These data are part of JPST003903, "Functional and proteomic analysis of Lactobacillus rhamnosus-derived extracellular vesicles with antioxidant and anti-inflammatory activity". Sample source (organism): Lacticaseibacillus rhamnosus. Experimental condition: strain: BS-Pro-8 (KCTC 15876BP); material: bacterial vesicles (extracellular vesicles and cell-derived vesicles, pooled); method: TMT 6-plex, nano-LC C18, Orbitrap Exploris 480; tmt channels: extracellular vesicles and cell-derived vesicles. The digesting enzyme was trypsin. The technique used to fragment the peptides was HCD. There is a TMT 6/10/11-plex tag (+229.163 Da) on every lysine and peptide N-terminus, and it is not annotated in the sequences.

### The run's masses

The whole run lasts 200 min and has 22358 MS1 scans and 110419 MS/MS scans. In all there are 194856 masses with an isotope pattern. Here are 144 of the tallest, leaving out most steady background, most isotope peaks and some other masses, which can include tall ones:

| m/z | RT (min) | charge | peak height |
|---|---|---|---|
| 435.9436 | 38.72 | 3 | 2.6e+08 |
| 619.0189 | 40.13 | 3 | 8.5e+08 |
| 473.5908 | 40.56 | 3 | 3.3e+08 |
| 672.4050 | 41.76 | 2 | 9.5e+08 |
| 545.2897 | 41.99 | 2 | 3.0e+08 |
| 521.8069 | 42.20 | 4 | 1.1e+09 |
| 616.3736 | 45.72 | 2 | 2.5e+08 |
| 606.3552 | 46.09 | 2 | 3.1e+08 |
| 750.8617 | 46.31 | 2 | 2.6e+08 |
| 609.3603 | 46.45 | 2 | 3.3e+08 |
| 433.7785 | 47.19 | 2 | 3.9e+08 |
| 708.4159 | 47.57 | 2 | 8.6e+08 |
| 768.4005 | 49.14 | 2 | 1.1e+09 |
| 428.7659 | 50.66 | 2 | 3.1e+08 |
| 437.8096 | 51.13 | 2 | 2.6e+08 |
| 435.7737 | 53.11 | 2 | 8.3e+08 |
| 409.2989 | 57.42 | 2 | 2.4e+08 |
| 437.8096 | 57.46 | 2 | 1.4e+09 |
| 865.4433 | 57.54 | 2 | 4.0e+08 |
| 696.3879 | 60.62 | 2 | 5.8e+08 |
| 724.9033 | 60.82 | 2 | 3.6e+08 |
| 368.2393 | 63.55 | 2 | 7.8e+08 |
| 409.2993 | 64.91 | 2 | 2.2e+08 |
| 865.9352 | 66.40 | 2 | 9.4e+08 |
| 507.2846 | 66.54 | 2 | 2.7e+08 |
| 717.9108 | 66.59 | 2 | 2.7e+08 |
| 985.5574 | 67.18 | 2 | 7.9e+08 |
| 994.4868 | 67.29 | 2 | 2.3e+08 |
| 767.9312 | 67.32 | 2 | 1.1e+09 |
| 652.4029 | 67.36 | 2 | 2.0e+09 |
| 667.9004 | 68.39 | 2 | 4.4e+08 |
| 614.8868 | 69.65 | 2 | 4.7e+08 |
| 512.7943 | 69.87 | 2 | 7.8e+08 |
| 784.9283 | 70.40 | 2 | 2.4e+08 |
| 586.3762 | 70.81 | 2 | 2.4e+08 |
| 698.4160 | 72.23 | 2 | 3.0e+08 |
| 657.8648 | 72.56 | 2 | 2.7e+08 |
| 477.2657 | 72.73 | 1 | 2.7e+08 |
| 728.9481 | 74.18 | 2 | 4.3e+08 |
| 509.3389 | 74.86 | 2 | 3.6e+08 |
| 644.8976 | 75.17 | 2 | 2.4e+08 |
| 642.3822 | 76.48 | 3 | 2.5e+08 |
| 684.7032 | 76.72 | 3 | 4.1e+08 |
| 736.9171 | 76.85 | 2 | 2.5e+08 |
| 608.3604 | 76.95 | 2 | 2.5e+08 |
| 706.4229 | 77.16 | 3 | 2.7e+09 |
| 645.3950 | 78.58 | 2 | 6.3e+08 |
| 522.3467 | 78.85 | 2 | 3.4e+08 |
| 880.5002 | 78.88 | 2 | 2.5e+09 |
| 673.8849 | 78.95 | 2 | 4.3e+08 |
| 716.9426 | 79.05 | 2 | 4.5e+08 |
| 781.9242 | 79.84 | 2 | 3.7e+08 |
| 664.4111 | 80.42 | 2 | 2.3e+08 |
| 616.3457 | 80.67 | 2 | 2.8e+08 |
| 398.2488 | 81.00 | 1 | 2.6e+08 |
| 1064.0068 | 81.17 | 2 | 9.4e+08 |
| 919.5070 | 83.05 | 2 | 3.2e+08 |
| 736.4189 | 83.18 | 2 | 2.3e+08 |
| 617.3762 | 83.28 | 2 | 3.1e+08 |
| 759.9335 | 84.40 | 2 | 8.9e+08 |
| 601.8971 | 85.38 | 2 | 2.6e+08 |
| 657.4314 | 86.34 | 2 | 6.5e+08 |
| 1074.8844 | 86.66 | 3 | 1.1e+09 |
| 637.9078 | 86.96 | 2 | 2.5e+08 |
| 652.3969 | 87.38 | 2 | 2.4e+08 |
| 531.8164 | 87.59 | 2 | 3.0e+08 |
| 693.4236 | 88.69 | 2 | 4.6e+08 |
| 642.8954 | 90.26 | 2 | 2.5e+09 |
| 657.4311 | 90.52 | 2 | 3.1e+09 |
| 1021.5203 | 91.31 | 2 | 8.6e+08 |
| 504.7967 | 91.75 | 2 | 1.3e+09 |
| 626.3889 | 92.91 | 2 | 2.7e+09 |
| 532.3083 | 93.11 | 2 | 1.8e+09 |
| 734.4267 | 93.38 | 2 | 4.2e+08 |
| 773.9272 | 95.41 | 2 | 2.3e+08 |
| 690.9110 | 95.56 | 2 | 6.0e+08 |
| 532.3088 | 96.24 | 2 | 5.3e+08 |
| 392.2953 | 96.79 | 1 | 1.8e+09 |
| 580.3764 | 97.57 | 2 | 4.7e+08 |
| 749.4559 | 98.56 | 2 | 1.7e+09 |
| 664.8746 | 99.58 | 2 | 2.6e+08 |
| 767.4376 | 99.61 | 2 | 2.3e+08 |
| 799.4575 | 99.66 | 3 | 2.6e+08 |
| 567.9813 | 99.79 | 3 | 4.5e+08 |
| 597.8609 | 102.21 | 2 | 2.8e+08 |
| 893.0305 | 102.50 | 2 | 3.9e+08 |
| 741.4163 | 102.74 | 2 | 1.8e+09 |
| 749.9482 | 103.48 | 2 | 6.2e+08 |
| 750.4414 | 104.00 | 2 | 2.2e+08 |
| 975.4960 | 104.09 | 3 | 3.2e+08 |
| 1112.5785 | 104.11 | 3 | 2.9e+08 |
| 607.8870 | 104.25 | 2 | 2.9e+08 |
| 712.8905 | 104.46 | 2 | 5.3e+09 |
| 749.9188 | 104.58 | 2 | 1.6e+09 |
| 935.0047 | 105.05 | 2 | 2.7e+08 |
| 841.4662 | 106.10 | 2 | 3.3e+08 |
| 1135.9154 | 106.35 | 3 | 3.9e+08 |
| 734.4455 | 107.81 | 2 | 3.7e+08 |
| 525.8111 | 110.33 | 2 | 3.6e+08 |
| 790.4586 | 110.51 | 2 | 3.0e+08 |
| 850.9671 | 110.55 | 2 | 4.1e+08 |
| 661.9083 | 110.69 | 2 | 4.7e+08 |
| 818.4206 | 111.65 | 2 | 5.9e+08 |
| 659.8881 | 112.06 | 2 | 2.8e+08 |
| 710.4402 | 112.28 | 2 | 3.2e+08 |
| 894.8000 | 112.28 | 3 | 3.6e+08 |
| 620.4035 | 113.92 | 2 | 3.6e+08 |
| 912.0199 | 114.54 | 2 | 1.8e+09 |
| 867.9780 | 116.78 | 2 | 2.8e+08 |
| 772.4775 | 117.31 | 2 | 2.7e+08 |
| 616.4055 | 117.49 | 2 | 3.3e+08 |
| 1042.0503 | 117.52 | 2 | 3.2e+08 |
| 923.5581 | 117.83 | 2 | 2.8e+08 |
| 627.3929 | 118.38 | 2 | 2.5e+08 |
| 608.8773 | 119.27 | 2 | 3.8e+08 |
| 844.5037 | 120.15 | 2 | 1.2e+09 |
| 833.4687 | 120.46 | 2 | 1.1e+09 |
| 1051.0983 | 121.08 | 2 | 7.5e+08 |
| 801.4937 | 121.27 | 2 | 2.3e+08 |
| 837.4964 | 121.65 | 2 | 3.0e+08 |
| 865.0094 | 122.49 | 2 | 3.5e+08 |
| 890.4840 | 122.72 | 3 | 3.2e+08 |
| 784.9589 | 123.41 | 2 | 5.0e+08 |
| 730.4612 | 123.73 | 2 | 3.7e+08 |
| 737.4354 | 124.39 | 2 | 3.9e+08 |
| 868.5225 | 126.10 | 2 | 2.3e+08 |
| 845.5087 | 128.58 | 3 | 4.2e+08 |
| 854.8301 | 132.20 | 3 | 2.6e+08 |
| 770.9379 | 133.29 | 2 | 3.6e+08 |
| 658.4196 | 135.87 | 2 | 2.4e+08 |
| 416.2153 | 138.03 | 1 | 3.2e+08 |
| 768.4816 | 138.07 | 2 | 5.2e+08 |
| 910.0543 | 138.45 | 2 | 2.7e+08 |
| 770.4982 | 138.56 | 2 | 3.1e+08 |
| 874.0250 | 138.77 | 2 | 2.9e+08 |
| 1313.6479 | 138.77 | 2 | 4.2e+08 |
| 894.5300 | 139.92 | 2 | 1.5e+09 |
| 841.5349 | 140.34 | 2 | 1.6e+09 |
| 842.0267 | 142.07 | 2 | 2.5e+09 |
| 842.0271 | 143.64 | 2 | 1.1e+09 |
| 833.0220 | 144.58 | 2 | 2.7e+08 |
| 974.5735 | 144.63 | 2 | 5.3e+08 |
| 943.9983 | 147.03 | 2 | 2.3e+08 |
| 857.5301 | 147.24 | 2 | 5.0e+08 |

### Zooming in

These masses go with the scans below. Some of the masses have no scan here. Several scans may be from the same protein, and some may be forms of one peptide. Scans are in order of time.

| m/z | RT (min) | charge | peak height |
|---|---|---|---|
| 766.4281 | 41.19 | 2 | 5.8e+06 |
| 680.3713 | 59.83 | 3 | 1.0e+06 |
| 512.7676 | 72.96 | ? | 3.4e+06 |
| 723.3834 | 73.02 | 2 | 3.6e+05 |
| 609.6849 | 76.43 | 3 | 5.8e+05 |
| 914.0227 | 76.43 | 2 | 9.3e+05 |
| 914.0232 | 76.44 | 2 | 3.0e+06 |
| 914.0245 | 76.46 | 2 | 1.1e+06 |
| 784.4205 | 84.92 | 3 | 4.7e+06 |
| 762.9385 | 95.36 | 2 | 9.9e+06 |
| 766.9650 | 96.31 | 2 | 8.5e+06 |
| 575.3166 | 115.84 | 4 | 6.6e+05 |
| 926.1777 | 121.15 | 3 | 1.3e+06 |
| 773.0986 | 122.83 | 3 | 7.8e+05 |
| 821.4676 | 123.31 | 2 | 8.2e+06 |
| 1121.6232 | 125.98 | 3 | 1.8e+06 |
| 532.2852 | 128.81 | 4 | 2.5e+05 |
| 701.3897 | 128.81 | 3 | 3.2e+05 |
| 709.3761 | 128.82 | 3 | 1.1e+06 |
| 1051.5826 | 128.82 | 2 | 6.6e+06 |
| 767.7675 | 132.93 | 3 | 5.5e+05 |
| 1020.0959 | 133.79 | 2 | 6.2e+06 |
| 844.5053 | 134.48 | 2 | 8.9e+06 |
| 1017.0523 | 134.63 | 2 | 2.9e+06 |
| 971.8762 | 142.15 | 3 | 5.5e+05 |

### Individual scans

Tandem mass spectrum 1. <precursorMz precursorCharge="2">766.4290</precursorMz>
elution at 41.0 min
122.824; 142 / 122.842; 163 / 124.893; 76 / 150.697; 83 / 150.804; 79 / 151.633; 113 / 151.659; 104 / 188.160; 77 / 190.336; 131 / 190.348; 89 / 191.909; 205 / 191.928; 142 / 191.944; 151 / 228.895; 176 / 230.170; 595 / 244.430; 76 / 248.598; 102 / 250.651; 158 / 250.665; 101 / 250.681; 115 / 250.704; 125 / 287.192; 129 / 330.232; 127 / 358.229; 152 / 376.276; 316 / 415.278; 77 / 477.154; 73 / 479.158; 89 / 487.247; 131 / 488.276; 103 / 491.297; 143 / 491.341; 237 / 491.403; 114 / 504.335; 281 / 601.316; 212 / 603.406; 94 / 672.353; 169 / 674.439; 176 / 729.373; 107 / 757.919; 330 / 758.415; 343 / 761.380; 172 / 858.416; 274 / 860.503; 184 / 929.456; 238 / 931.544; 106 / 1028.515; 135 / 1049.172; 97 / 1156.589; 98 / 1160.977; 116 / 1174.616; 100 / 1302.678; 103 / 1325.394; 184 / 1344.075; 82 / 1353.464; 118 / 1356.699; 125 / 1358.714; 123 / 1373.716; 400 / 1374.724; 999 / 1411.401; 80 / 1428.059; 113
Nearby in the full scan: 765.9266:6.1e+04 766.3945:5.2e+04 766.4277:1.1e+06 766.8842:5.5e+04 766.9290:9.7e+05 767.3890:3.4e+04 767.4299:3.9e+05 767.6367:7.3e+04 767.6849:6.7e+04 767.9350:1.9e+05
Fragment ions:
376.276: y1 +K
504.335: y2 +Q
603.406: y3 +V
674.439: y4 +A
860.503: y6 +GE
931.544: y7 +A
1174.616: y9 +EN
287.192: b1 +G
358.229: b2 +A
601.316: b4 +EN
672.353: b5 +A
729.373: b6 +G
858.416: b7 +E
929.456: b8 +A
1028.515: b9 +V
1156.589: b10 +Q
330.232: a2
757.919: precursor-NH3++
230.170: tag ion
758.415: precursor-NH3++ isotope
Call: GAENAGEAVQK
Estimated confidence: firm
Runners-up: nothing close
Protein: Pyruvate oxidase (E6L36_12305, A0A508YQP7)

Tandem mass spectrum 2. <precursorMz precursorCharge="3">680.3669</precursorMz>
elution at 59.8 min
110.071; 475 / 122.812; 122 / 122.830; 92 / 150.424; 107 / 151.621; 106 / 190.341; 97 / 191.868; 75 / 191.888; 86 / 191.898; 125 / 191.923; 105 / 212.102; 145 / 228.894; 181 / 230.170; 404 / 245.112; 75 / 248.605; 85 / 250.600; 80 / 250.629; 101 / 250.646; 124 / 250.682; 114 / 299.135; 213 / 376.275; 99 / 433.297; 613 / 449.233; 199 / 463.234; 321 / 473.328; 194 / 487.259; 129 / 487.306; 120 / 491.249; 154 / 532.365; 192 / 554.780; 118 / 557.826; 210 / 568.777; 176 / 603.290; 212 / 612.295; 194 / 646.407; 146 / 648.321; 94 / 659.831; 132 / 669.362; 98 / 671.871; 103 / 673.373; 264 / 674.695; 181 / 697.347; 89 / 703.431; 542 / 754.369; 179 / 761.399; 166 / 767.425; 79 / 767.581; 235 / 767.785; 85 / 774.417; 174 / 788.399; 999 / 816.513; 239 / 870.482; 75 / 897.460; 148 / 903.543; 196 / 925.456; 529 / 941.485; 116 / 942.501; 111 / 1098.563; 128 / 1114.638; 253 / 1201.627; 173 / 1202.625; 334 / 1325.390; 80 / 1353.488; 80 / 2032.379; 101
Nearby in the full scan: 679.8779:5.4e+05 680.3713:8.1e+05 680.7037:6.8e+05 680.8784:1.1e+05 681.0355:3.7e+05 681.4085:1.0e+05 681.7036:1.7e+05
Fragment ions:
376.275: y1 +K
433.297: y2 +G
532.365: y3 +V
646.407: y4 +N
703.431: y5 +G
816.513: y6 +L
903.543: y7 +S
1114.638: y9 +PN
557.826: y9++
487.306: b3 +GTV
673.373: b5 +AD
788.399: b6 +D
925.456: b7 +H
463.234: b7++
568.777: b9++ +PN
612.295: b10++ +S
697.347: b12++ +LG
754.369: b13++ +N
603.290: b10-H2O++
659.831: b11-H2O++
897.460: a7
674.695: precursor-NH3+++
212.102: internal PN
299.135: internal PNS
110.071: imm H
230.170: tag ion
Call: GTVADDHPNSLGNVGK
Estimated confidence: firm
Runners-up: nothing close
Protein: Pyruvate oxidase (E6L36_12305, A0A508YQP7)

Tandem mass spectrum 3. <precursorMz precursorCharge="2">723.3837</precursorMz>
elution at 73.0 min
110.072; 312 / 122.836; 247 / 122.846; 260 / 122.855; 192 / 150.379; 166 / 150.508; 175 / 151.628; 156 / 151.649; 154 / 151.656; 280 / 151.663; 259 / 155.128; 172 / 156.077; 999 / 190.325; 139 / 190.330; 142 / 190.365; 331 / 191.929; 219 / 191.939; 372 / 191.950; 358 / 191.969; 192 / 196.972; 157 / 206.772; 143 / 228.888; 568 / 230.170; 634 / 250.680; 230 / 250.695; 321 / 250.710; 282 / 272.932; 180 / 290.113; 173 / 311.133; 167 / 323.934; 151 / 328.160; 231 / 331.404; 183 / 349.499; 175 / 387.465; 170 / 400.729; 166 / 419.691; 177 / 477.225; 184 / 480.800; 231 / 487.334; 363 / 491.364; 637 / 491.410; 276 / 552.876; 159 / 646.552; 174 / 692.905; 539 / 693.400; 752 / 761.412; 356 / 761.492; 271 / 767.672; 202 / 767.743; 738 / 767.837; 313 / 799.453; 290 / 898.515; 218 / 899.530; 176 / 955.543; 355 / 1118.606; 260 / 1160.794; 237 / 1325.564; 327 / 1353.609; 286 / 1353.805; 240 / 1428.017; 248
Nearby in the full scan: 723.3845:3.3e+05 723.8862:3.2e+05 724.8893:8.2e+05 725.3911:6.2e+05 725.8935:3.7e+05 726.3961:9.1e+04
Fragment ions:
156.077: y1 +H
328.160: y3 +TA
799.453: b7
898.515: b8 +V
955.543: b9 +G
1118.606: b10 +Y
110.072: imm H
230.170: tag ion
Call: IAEAAGGVGYTAH
Estimated confidence: tentative
Runners-up: nothing close
Protein: Pyruvate oxidase (E6L36_12305, A0A508YQP7), if the peptide is right

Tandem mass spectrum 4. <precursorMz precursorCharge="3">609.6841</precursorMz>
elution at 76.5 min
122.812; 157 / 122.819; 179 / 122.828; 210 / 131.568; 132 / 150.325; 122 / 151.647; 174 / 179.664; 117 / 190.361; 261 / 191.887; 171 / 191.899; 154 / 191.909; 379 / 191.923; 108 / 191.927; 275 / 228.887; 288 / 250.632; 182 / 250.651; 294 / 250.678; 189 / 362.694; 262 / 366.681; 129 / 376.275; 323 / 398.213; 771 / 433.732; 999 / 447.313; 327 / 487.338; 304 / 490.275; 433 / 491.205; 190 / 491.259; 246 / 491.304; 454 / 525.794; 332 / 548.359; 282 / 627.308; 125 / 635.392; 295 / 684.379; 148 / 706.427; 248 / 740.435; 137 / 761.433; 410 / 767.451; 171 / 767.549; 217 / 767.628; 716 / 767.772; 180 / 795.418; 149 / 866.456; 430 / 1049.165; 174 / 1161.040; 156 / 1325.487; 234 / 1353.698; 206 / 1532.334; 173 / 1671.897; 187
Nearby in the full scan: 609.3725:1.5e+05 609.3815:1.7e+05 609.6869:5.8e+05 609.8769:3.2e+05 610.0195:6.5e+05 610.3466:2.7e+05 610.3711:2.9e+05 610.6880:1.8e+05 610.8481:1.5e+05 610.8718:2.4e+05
Fragment ions:
376.275: y1 +K
447.313: y2 +A
548.359: y3 +T
635.392: y4 +S
706.427: y5 +A
362.694: b4++
795.418: b5 +A
398.213: b5++
866.456: b6 +A
433.732: b6++
490.275: b7++ +L
525.794: b8++ +A
Call: HEEVAALAAASTAK
Estimated confidence: firm
Runners-up: nothing close
Protein: Pyruvate oxidase (E6L36_12305, A0A508YQP7)

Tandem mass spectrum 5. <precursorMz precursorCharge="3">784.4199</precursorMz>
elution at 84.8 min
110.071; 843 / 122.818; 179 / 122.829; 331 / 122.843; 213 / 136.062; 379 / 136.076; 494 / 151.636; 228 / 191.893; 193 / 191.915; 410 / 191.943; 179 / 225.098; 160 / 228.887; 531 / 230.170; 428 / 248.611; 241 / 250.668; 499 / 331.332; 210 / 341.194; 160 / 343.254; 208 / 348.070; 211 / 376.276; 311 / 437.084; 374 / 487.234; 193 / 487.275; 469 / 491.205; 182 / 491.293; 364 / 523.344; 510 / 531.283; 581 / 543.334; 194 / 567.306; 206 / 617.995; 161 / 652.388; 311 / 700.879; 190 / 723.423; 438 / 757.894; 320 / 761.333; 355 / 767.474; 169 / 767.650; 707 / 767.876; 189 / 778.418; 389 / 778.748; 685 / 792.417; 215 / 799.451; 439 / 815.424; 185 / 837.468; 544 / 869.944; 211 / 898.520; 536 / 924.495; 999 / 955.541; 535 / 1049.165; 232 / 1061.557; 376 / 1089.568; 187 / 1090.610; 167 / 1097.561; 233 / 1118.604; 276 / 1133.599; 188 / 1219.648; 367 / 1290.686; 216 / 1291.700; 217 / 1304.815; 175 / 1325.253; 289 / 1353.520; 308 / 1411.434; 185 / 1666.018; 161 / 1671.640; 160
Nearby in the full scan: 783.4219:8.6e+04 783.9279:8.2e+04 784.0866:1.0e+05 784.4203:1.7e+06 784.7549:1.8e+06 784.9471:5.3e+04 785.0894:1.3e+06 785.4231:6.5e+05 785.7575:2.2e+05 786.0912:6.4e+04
Fragment ions:
376.276: y1 +K
523.344: y2 +F
652.388: y3 +E
723.423: y4 +A
837.468: y5 +N
924.495: y6 +S
1061.557: y7 +H
531.283: y7++
343.254: b1 +I
543.334: b3 +AE
799.451: b7
898.520: b8 +V
955.541: b9 +G
1118.604: b10 +Y
1219.648: b11 +T
1290.686: b12 +A
757.894: b14++ +HS
1090.610: a10
778.418: precursor-H2O+++
778.748: precursor-NH3+++
225.098: internal HS
110.071: imm H
136.076: imm Y
230.170: tag ion
1291.700: b12 isotope
Call: IAEAAGGVGYTAHSNAEFK
Estimated confidence: firm
Runners-up: nothing close
Protein: Pyruvate oxidase (E6L36_12305, A0A508YQP7)

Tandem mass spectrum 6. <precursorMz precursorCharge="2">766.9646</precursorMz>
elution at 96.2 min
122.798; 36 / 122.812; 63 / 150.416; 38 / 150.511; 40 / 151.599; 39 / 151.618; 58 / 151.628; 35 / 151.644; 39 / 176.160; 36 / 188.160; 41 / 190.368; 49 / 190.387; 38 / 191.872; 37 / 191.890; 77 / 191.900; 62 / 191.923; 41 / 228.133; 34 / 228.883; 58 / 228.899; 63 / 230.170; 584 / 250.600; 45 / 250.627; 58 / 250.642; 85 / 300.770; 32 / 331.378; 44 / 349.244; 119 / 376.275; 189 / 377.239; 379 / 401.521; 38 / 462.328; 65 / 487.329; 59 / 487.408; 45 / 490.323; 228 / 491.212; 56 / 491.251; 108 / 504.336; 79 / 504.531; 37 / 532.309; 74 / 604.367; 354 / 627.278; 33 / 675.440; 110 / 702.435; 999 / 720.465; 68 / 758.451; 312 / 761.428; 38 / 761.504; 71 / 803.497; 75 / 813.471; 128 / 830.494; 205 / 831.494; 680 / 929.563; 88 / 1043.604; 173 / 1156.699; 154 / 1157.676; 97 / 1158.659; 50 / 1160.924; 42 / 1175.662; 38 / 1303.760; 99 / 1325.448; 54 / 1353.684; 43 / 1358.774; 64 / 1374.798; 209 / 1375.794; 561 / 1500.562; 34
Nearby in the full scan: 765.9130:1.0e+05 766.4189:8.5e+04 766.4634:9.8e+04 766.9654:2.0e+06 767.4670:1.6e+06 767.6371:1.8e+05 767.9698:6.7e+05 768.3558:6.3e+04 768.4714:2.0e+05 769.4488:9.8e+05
Fragment ions:
376.275: y1 +K
504.336: y2 +Q
702.435: y4 +PT
830.494: y5 +Q
929.563: y6 +V
1043.604: y7 +N
1156.699: y8 +L
377.239: b1 +F
490.323: b2 +L
604.367: b3 +N
831.494: b5 +VQ
349.244: a1
462.328: a2
803.497: a5
758.451: precursor-NH3++
228.133: internal LN
230.170: tag ion
Call: FLNVQPTQK
Estimated confidence: firm
Runners-up: nothing close
Protein: Pyruvate oxidase (E6L36_12305, A0A508YQP7)

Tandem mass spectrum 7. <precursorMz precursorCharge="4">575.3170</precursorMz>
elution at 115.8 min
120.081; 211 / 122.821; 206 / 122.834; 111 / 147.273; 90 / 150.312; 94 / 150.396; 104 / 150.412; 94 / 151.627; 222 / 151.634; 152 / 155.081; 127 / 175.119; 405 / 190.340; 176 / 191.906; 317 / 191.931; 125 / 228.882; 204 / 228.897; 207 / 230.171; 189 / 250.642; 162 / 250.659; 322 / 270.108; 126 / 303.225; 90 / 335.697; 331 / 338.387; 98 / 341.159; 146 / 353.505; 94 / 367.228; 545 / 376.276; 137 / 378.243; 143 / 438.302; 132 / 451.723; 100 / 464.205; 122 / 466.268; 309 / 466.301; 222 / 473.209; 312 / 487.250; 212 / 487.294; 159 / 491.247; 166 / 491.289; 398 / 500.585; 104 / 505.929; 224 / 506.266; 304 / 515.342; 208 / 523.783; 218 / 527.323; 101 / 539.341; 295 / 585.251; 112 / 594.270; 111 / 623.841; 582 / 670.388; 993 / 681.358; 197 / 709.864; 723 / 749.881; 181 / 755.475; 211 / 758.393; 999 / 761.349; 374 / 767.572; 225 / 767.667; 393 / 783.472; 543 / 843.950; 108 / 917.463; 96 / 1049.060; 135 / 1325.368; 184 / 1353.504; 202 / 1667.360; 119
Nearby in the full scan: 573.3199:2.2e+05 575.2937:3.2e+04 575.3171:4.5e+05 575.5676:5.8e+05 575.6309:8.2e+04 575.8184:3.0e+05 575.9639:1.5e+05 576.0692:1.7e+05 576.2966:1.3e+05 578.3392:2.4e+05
Fragment ions:
175.119: y1 +R
515.342: y4 +ALR
466.268: y8++
523.783: y9++ +D
623.841: y11++ +SI
681.358: y12++ +D
709.864: y13++ +G
758.393: y14++ +P
505.929: y14+++
367.228: b1 +H
466.301: b2 +V
670.388: b4 +FG
335.697: b4++
783.472: b5 +L
749.881: y14-NH3++
438.302: a2
755.475: a5
155.081: internal PG
270.108: internal PGD
585.251: internal PGDSID
120.081: imm F
230.171: tag ion
506.266: y14+++ isotope
Call: HVFGLPGDSIDTTVDALRR
Estimated confidence: firm
Runners-up: nothing close
Protein: Pyruvate oxidase (E6L36_12305, A0A508YQP7)

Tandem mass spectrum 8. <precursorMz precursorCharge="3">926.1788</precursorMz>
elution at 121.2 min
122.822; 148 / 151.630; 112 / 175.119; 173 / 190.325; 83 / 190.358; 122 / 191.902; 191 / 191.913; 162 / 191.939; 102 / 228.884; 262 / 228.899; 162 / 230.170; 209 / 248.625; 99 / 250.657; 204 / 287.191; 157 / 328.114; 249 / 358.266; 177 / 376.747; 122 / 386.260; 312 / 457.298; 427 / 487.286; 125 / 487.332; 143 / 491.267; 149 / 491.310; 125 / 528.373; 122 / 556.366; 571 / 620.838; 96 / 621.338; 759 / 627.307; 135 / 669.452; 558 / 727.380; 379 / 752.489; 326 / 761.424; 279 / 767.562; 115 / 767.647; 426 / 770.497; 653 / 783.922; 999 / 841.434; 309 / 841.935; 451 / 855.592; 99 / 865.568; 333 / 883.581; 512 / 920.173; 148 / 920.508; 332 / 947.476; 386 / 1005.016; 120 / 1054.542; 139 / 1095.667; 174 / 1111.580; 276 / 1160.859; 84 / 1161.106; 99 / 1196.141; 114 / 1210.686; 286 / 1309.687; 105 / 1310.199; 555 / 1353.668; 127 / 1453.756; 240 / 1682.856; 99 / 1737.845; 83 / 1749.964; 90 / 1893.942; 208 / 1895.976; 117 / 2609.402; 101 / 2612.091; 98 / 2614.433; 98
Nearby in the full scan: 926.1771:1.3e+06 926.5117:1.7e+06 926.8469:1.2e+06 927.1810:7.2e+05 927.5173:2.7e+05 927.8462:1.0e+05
Fragment ions:
175.119: y1 +R
627.307: y5
621.338: y8++ +QKE
1453.756: y10 +PD
727.380: y10++
783.922: y11++ +L
841.434: y12++ +D
1893.942: y14 +PD
947.476: y14++
1054.542: y16++ +TI
1196.141: y19++ +AVL
287.191: b1 +G
386.260: b2 +V
457.298: b3 +A
556.366: b4 +V
669.452: b5 +L
770.497: b6 +T
883.581: b7 +I
1095.667: b9 +PD
1210.686: b10 +D
752.489: b6-H2O
865.568: b7-H2O
358.266: a2
528.373: a4
855.592: a7
920.173: precursor-H2O+++
920.508: precursor-NH3+++
328.114: internal PDD
230.170: tag ion
841.935: y12++ isotope
Call: GVAVLTIPDDLPDQKETTSYR
Estimated confidence: firm
Runners-up: nothing close
Protein: Pyruvate oxidase (E6L36_12305, A0A508YQP7)

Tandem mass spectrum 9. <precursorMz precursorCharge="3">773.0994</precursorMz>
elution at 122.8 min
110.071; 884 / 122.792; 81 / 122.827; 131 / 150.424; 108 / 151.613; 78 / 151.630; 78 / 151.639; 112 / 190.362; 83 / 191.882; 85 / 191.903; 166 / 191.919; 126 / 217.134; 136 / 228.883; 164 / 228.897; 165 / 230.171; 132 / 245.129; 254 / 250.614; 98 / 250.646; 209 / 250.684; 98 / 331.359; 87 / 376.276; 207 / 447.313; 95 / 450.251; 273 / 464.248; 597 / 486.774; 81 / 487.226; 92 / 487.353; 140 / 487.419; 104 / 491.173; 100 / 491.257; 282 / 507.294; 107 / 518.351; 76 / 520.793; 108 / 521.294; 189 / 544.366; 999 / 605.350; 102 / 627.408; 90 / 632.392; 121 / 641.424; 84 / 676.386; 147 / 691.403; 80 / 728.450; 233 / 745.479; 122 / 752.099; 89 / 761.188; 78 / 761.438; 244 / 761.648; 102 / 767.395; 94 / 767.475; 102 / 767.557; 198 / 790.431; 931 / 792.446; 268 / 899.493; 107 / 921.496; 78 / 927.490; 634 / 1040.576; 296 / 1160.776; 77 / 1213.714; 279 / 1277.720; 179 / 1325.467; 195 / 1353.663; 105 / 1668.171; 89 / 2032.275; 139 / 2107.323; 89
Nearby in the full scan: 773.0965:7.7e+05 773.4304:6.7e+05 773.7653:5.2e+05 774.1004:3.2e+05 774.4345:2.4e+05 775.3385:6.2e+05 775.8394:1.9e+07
Fragment ions:
376.276: y1 +K
447.313: y2 +A
544.366: y3 +P
691.403: y4 +M[Oxidation]
792.446: y5 +T
1277.720: y9
921.496: y14++
605.350: b3 +FVE
676.386: b4 +A
790.431: b5 +N
927.490: b6 +H
464.248: b6++
1040.576: b7 +I
520.793: b7++
627.408: y4-CH4SO
728.450: y5-CH4SO
1213.714: y9-CH4SO
899.493: a6
217.134: internal PF-CO
245.129: internal PF
110.071: imm H
230.171: tag ion
Call: FVEANHIPFIQTM[Oxidation]PAK
Estimated confidence: firm
Runners-up: nothing close
Protein: Pyruvate oxidase (E6L36_12305, A0A508YQP7)

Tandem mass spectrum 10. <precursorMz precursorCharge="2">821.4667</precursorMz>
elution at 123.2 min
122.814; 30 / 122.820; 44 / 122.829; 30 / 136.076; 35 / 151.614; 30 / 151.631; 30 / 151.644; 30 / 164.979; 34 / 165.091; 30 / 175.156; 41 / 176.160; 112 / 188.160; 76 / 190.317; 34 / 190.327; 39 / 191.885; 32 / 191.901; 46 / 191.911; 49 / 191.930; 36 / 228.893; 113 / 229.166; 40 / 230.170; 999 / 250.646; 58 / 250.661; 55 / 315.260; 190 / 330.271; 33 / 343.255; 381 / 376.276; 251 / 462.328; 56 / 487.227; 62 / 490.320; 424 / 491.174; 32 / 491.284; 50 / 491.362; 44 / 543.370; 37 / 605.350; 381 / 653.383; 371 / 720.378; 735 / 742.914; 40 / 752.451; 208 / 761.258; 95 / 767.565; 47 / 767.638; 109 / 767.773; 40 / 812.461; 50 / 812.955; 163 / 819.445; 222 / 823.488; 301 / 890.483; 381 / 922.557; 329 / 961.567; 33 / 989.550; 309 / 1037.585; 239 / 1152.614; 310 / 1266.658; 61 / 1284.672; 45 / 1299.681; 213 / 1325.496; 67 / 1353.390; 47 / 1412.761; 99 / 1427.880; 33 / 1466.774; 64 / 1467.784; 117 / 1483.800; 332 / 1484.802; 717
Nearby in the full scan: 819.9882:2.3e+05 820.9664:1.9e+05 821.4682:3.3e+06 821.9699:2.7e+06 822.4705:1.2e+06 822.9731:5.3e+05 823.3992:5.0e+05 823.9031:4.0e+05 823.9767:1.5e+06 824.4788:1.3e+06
Fragment ions:
376.276: y1 +K
653.383: y3 +YN
752.451: y4 +V
823.488: y5 +A
922.557: y6 +V
1037.585: y7 +D
1299.681: y9 +FD
343.255: b1 +L
490.320: b2 +F
605.350: b3 +D
720.378: b4 +D
819.445: b5 +V
890.483: b6 +A
989.550: b7 +V
1152.614: b8 +Y
1266.658: b9 +N
315.260: a1
462.328: a2
812.461: precursor-H2O++
812.955: precursor-NH3++
136.076: imm Y
230.170: tag ion
Call: LFDDVAVYNK
Estimated confidence: firm
Runners-up: nothing close
Protein: Pyruvate oxidase (E6L36_12305, A0A508YQP7)

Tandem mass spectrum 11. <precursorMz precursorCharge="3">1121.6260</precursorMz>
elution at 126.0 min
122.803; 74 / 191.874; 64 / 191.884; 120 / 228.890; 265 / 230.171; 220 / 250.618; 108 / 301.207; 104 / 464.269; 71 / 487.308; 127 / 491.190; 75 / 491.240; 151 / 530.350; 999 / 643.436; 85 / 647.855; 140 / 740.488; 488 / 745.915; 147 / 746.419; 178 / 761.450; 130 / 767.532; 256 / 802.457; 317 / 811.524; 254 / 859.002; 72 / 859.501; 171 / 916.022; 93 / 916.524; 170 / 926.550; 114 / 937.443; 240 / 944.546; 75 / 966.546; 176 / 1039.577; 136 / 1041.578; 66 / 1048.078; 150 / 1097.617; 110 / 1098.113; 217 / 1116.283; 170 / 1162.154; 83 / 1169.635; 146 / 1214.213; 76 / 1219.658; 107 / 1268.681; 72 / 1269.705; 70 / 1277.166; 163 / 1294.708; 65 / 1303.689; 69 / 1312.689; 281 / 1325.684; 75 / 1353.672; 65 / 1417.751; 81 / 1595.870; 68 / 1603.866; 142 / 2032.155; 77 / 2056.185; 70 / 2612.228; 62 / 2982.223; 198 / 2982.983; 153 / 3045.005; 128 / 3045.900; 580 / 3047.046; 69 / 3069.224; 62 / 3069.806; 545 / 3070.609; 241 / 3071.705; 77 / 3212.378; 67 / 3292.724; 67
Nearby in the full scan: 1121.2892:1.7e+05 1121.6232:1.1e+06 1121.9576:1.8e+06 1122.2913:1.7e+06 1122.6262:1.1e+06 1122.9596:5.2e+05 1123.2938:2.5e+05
Fragment ions:
530.350: y3 +PGK
643.436: y4 +L
740.488: y5 +P
811.524: y6 +A
926.550: y7 +D
1041.578: y8 +D
1169.635: y9 +Q
301.207: b1 +A
464.269: b2 +Y
937.443: b6
1294.708: b7 +K
647.855: b7++
745.915: b9++ +PV
802.457: b10++ +L
859.002: b11++ +I
916.022: b12++ +N
966.546: b13++ +T
1048.078: b14++ +Y
1097.617: b15++ +V
230.171: tag ion
746.419: b9++ isotope
916.524: b12++ isotope
1098.113: b15++ isotope
Call: AYQETDKPVLINTYVQDDAPLPGK
Estimated confidence: firm
Runners-up: nothing close
Protein: Pyruvate oxidase (E6L36_12305, A0A508YQP7)

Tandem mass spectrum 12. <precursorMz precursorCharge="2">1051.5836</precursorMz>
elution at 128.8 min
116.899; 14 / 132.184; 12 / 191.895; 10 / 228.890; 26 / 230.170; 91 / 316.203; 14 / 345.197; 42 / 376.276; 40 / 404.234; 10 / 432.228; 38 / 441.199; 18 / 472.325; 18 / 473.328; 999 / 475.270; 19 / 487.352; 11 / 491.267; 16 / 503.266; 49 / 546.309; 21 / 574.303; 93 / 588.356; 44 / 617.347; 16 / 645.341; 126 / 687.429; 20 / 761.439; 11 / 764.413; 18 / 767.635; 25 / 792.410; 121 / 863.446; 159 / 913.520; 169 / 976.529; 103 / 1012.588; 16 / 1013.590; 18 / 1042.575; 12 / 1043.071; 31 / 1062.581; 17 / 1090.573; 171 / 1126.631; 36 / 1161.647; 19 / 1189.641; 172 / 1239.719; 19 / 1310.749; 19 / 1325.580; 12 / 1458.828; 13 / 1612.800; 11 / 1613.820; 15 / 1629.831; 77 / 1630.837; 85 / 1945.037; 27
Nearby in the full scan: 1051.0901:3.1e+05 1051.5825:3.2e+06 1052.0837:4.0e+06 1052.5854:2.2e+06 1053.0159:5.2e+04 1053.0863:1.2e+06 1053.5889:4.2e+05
Fragment ions:
376.276: y1 +K
473.328: y2 +P
588.356: y3 +D
687.429: y4 +V
913.520: y6 +PE
1012.588: y7 +V
1126.631: y8 +N
1239.719: y9 +L
1310.749: y10 +A
345.197: b1 +D
432.228: b2 +S
503.266: b3 +A
574.303: b4 +A
645.341: b5 +A
792.410: b6 +F
863.446: b7 +A
976.529: b8 +L
1090.573: b9 +N
1189.641: b10 +V
1629.831: b14
1612.800: b14-NH3
404.234: a2
475.270: a3
546.309: a4
617.347: a5
764.413: a6
1062.581: a9
1161.647: a10
1042.575: precursor-H2O++
1043.071: precursor-NH3++
441.199: internal PEVD
230.170: tag ion
1013.590: y7 isotope
1630.837: b14 isotope
Call: DSAAAFALNVPEVDPK
Estimated confidence: firm
Runners-up: nothing close
Protein: Pyruvate oxidase (E6L36_12305, A0A508YQP7)

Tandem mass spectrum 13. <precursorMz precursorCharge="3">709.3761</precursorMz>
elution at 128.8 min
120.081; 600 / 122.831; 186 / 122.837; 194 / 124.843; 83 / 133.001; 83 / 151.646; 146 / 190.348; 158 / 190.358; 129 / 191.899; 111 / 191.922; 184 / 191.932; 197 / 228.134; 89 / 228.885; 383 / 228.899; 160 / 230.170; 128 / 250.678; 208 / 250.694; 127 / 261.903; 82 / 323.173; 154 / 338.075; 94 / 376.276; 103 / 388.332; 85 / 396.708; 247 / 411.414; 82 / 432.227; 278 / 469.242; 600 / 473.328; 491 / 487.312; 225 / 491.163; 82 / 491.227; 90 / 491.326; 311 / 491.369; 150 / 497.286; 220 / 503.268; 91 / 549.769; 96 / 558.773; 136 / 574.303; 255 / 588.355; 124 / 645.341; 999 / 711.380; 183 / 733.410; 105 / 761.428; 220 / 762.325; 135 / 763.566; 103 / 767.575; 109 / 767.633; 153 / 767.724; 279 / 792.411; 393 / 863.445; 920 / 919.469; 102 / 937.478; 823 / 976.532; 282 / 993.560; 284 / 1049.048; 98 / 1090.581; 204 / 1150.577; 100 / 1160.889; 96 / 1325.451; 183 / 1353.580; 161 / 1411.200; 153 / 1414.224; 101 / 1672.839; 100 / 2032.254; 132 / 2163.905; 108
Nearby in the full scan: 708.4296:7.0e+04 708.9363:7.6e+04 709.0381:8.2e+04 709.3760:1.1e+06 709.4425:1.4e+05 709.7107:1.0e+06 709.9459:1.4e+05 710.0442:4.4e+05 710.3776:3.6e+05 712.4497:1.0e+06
Compared with scan 12, the neutral mass is about 23.95 Da heavier. The peaks in common include that scan's b4, b5, b6, b7, b8, b9, y1 and y2. Shifted by that mass: scan 12's y4 to 711.380, y6 to 937.478.
Fragment ions:
376.276: y1 +K
473.328: y2 +P
711.380: y4 +VD[Cation:Al]
937.478: y6 +PE
469.242: y6++
432.227: b2 +DS
503.268: b3 +A
574.303: b4 +A
645.341: b5 +A
792.411: b6 +F
863.445: b7 +A
976.532: b8 +L
1090.581: b9 +N
919.469: y6-H2O
228.134: internal LN
120.081: imm F
230.170: tag ion
Call: DSAAAFALNVPEVDPK + an aluminium ion in place of three protons (+23.958 Da) (site open)
Estimated confidence: good
Runners-up: nothing close
Protein: Pyruvate oxidase (E6L36_12305, A0A508YQP7)

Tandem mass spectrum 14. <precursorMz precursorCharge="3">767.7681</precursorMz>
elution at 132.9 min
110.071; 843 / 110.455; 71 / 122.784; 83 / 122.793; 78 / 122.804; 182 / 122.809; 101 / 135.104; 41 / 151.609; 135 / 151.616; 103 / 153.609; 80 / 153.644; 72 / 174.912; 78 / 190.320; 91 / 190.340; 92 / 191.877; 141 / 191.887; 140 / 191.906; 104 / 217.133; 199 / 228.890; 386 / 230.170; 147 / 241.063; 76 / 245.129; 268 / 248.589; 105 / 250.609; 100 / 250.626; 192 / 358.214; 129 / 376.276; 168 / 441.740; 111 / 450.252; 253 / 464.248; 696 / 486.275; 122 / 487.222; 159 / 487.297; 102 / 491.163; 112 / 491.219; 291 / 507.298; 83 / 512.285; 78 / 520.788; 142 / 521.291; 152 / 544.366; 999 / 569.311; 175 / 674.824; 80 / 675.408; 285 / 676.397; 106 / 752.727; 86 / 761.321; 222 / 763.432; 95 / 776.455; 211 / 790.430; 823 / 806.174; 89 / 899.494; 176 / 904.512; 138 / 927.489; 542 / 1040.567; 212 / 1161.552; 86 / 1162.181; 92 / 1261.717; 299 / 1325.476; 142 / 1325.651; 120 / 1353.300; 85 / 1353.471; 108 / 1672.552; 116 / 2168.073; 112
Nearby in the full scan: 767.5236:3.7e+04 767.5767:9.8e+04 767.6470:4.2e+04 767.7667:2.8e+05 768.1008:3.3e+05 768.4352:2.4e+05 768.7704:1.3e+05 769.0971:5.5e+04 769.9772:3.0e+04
Against scan 9, this peptide measures about 15.99 Da lighter. Shared peaks include that scan's b5, b6, b6++, b7, b7++, y1 and y3. Moved by the same mass: that scan's y4 to 675.408, y5 to 776.455, y9 to 1261.717.
Fragment ions:
376.276: y1 +K
544.366: y3 +PA
675.408: y4 +M
776.455: y5 +T
904.512: y6 +Q
1261.717: y9 +PFI
790.430: b5
927.489: b6 +H
464.248: b6++
1040.567: b7 +I
520.788: b7++
569.311: b8++ +P
899.494: a6
217.133: internal PF-CO
245.129: internal PF
358.214: internal IPF
486.275: internal PFIQ
110.071: imm H
230.170: tag ion
521.291: b7++ isotope
Call: FVEANHIPFIQTMPAK
Estimated confidence: firm
Runners-up: nothing close
Protein: Pyruvate oxidase (E6L36_12305, A0A508YQP7)

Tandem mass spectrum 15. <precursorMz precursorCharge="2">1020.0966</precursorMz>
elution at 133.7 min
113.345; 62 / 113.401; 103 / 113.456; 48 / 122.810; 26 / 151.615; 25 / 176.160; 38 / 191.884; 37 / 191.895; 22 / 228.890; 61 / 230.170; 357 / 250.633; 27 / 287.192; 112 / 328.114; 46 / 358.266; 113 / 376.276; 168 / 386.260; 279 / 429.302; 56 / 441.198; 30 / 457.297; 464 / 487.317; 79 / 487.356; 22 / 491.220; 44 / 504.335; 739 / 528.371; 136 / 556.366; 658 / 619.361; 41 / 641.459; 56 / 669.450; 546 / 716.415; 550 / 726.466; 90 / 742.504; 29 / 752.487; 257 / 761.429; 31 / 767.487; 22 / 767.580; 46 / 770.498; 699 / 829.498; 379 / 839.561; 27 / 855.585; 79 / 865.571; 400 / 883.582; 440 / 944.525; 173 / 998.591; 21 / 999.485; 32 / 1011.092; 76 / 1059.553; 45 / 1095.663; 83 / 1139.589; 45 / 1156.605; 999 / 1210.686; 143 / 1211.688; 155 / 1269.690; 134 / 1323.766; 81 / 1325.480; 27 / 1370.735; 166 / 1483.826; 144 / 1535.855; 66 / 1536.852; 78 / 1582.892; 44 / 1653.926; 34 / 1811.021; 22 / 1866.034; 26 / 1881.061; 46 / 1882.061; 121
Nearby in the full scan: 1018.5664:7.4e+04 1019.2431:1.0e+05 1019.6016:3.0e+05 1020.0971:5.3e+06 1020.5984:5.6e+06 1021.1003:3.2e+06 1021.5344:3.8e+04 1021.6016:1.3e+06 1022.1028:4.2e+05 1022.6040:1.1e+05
Against scan 8, the neutral mass is about 737.34 Da lighter. Recurring here: that scan's b2, b3, b4, b5, b6, b7, b9 and b10. Shifted by that mass: that scan's y10 to 716.415 (y4 here), y14 to 1156.605 (y8 here).
Fragment ions:
376.276: y1 +K
504.335: y2 +Q
619.361: y3 +D
716.415: y4 +P
829.498: y5 +L
944.525: y6 +D
1059.553: y7 +D
1156.605: y8 +P
1269.690: y9 +I
1370.735: y10 +T
1483.826: y11 +L
1582.892: y12 +V
1653.926: y13 +A
287.192: b1 +G
386.260: b2 +V
457.297: b3 +A
556.366: b4 +V
669.450: b5 +L
770.498: b6 +T
883.582: b7 +I
1095.663: b9 +PD
1210.686: b10 +D
1323.766: b11 +L
1535.855: b13 +PD
1139.589: y8-NH3
752.487: b6-H2O
865.571: b7-H2O
358.266: a2
429.302: a3
528.371: a4
641.459: a5
742.504: a6
855.585: a7
1011.092: precursor-H2O++
328.114: internal PDD
441.198: internal IPDD
230.170: tag ion
1211.688: b10 isotope
1536.852: b13 isotope
Call: GVAVLTIPDDLPDQK
Estimated confidence: firm
Runners-up: nothing close
Protein: Pyruvate oxidase (E6L36_12305, A0A508YQP7)

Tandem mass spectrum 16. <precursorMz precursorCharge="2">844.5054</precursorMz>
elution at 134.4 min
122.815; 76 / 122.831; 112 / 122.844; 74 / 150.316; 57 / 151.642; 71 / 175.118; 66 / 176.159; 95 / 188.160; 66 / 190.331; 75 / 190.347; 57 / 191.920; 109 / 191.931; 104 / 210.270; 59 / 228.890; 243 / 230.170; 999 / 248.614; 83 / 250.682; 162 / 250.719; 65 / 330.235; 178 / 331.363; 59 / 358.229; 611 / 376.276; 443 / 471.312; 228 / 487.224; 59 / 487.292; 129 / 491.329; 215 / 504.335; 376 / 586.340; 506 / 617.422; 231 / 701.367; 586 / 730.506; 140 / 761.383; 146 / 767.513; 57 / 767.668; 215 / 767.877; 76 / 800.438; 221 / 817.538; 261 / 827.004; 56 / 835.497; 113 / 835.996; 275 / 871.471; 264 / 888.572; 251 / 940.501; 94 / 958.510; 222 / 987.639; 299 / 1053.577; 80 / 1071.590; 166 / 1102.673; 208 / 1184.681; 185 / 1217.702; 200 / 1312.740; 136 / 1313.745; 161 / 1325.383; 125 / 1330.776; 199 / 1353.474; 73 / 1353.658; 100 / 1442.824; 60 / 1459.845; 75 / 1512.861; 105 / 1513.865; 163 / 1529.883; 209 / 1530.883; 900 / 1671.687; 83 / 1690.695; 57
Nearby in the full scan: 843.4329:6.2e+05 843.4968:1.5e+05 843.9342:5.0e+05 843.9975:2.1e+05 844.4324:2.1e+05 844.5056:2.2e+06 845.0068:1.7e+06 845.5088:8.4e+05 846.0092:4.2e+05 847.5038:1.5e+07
Fragment ions:
376.276: y1 +K
504.335: y2 +Q
617.422: y3 +L
730.506: y4 +L
817.538: y5 +S
888.572: y6 +A
987.639: y7 +V
1102.673: y8 +D
1217.702: y9 +D
1330.776: y10 +L
358.229: b1 +Q
471.312: b2 +L
586.340: b3 +D
701.367: b4 +D
800.438: b5 +V
871.471: b6 +A
958.510: b7 +S
1071.590: b8 +L
1184.681: b9 +L
1312.740: b10 +Q
1313.745: y10-NH3
940.501: b7-H2O
1053.577: b8-H2O
330.235: a1
835.497: precursor-H2O++
835.996: precursor-NH3++
230.170: tag ion
Call: QLDDVASLLQK
Estimated confidence: firm
Runners-up: nothing close
Protein: Pyruvate oxidase (E6L36_12305, A0A508YQP7)

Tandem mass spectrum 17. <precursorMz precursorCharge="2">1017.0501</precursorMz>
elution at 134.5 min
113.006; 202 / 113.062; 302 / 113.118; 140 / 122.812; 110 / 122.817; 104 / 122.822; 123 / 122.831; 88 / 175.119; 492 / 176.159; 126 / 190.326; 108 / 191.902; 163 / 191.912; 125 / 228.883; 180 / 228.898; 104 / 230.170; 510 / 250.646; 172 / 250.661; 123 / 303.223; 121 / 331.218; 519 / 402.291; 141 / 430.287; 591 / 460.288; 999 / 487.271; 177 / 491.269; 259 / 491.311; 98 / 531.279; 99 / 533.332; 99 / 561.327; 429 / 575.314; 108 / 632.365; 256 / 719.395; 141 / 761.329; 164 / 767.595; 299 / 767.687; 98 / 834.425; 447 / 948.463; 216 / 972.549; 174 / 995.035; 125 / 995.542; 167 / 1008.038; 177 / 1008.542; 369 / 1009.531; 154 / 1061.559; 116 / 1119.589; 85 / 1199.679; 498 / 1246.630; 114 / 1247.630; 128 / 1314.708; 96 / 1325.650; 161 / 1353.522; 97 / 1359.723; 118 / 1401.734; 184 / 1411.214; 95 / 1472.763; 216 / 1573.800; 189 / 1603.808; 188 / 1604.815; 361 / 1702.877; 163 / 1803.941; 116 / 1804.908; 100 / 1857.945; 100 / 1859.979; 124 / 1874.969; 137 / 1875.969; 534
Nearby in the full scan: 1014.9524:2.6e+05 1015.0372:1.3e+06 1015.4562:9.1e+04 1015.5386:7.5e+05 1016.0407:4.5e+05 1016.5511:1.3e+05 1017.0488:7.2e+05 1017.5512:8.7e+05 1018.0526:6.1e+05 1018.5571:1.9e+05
Fragment ions:
175.119: y1 +R
460.288: y4 +TAI
575.314: y5 +D
972.549: y9
1199.679: y11 +NL
1314.708: y12 +D
1401.734: y13 +S
1472.763: y14 +A
1603.808: y15 +M
1702.877: y16 +V
331.218: b1 +T
430.287: b2 +V
561.327: b3 +M
632.365: b4 +A
719.395: b5 +S
834.425: b6 +D
948.463: b7 +N
1061.559: b8 +L
1246.630: b10 +GQ
1359.723: b11 +I
1573.800: b13 +VD
303.223: a1
402.291: a2
533.332: a3
1008.038: precursor-H2O++
1008.542: precursor-NH3++
230.170: tag ion
1247.630: b10 isotope
1604.815: y15 isotope
Call: TVMASDNLGQIVDTAIR
Estimated confidence: firm
Runners-up: nothing close
Protein: Pyruvate oxidase (E6L36_12305, A0A508YQP7)

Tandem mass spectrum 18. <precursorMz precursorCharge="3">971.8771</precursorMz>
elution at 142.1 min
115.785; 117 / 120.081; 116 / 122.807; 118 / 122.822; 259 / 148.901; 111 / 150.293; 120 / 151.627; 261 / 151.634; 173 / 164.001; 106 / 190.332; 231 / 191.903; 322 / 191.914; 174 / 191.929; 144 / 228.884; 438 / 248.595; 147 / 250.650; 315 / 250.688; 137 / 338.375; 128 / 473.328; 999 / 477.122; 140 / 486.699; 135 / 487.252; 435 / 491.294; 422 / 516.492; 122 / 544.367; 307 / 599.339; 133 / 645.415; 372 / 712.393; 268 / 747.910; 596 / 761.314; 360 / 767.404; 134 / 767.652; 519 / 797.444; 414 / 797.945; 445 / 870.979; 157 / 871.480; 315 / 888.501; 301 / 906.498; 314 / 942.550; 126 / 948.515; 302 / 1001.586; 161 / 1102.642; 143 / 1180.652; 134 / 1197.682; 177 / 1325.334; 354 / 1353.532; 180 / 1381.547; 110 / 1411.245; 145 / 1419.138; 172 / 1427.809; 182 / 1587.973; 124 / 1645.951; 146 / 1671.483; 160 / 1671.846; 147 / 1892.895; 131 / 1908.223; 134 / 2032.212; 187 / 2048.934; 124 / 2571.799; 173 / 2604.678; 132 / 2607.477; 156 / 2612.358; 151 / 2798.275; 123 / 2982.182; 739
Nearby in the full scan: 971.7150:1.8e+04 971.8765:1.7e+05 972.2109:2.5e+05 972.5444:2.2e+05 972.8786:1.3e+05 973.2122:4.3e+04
Fragment ions:
473.328: y2 +PK
544.367: y3 +A
645.415: y4 +T
888.501: y6 +DQ
1001.586: y7 +I
1102.642: y8 +T
942.550: b6
1197.682: b9 +PAS
599.339: b9++
712.393: b11++ +PE
747.910: b12++ +A
797.444: b13++ +V
870.979: b14++ +F
906.498: b15++ +A
871.480: y6-NH3
1180.652: b9-NH3
948.515: b16-NH3++
120.081: imm F
797.945: b13++ isotope
Call: RLLDTNPASPEAVFATIDQTAPK
Estimated confidence: firm
Runners-up: nothing close
Protein: Pyruvate oxidase (E6L36_12305, A0A508YQP7)

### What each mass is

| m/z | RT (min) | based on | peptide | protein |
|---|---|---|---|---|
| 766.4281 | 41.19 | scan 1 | GAENAGEAVQK | Pyruvate oxidase (A0A508YQP7) |
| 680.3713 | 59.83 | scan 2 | GTVADDHPNSLGNVGK | Pyruvate oxidase (A0A508YQP7) |
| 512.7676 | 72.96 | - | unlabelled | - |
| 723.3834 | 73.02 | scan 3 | IAEAAGGVGYTAH (only a guess) | Pyruvate oxidase (A0A508YQP7), if the peptide is right |
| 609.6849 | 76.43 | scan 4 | HEEVAALAAASTAK | Pyruvate oxidase (A0A508YQP7) |
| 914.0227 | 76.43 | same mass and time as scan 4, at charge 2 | HEEVAALAAASTAK | Pyruvate oxidase (A0A508YQP7) |
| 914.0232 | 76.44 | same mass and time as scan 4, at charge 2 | HEEVAALAAASTAK | Pyruvate oxidase (A0A508YQP7) |
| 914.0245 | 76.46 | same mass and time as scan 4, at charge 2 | HEEVAALAAASTAK | Pyruvate oxidase (A0A508YQP7) |
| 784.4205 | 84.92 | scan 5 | IAEAAGGVGYTAHSNAEFK | Pyruvate oxidase (A0A508YQP7) |
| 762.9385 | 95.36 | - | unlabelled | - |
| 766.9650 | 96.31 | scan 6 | FLNVQPTQK | Pyruvate oxidase (A0A508YQP7) |
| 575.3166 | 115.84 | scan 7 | HVFGLPGDSIDTTVDALRR | Pyruvate oxidase (A0A508YQP7) |
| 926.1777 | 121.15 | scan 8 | GVAVLTIPDDLPDQKETTSYR | Pyruvate oxidase (A0A508YQP7) |
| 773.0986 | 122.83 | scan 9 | FVEANHIPFIQTM[Oxidation]PAK | Pyruvate oxidase (A0A508YQP7) |
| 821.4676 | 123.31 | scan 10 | LFDDVAVYNK | Pyruvate oxidase (A0A508YQP7) |
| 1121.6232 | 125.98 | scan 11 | AYQETDKPVLINTYVQDDAPLPGK | Pyruvate oxidase (A0A508YQP7) |
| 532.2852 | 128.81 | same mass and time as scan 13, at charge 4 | DSAAAFALNVPEVDPK and an aluminium ion in place of three protons (+23.958 Da), position not fixed by the fragments | Pyruvate oxidase (A0A508YQP7) |
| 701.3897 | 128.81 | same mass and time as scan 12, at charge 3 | DSAAAFALNVPEVDPK | Pyruvate oxidase (A0A508YQP7) |
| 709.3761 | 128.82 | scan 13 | DSAAAFALNVPEVDPK with an aluminium ion in place of three protons (+23.958 Da) (unlocalised) | Pyruvate oxidase (A0A508YQP7) |
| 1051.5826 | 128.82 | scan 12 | DSAAAFALNVPEVDPK | Pyruvate oxidase (A0A508YQP7) |
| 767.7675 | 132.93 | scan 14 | FVEANHIPFIQTMPAK | Pyruvate oxidase (A0A508YQP7) |
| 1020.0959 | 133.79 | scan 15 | GVAVLTIPDDLPDQK | Pyruvate oxidase (A0A508YQP7) |
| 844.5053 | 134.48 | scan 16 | QLDDVASLLQK | Pyruvate oxidase (A0A508YQP7) |
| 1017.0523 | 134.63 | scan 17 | TVMASDNLGQIVDTAIR | Pyruvate oxidase (A0A508YQP7) |
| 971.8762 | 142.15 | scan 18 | RLLDTNPASPEAVFATIDQTAPK | Pyruvate oxidase (A0A508YQP7) |

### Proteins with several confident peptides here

- Scans 1, 2, 4, 5, 6, 7, 8, 9, 10, 11, 12, 13, 14, 15, 16, 17 and 18: 15 peptides of Pyruvate oxidase (E6L36_12305, A0A508YQP7). These scans cover residues 20-38, 50-63, 121-147, 154-201, 212-254, 353-375, 393-401, 493-511 and 517-540 of its 577 residues. Scan 3 may belong here too.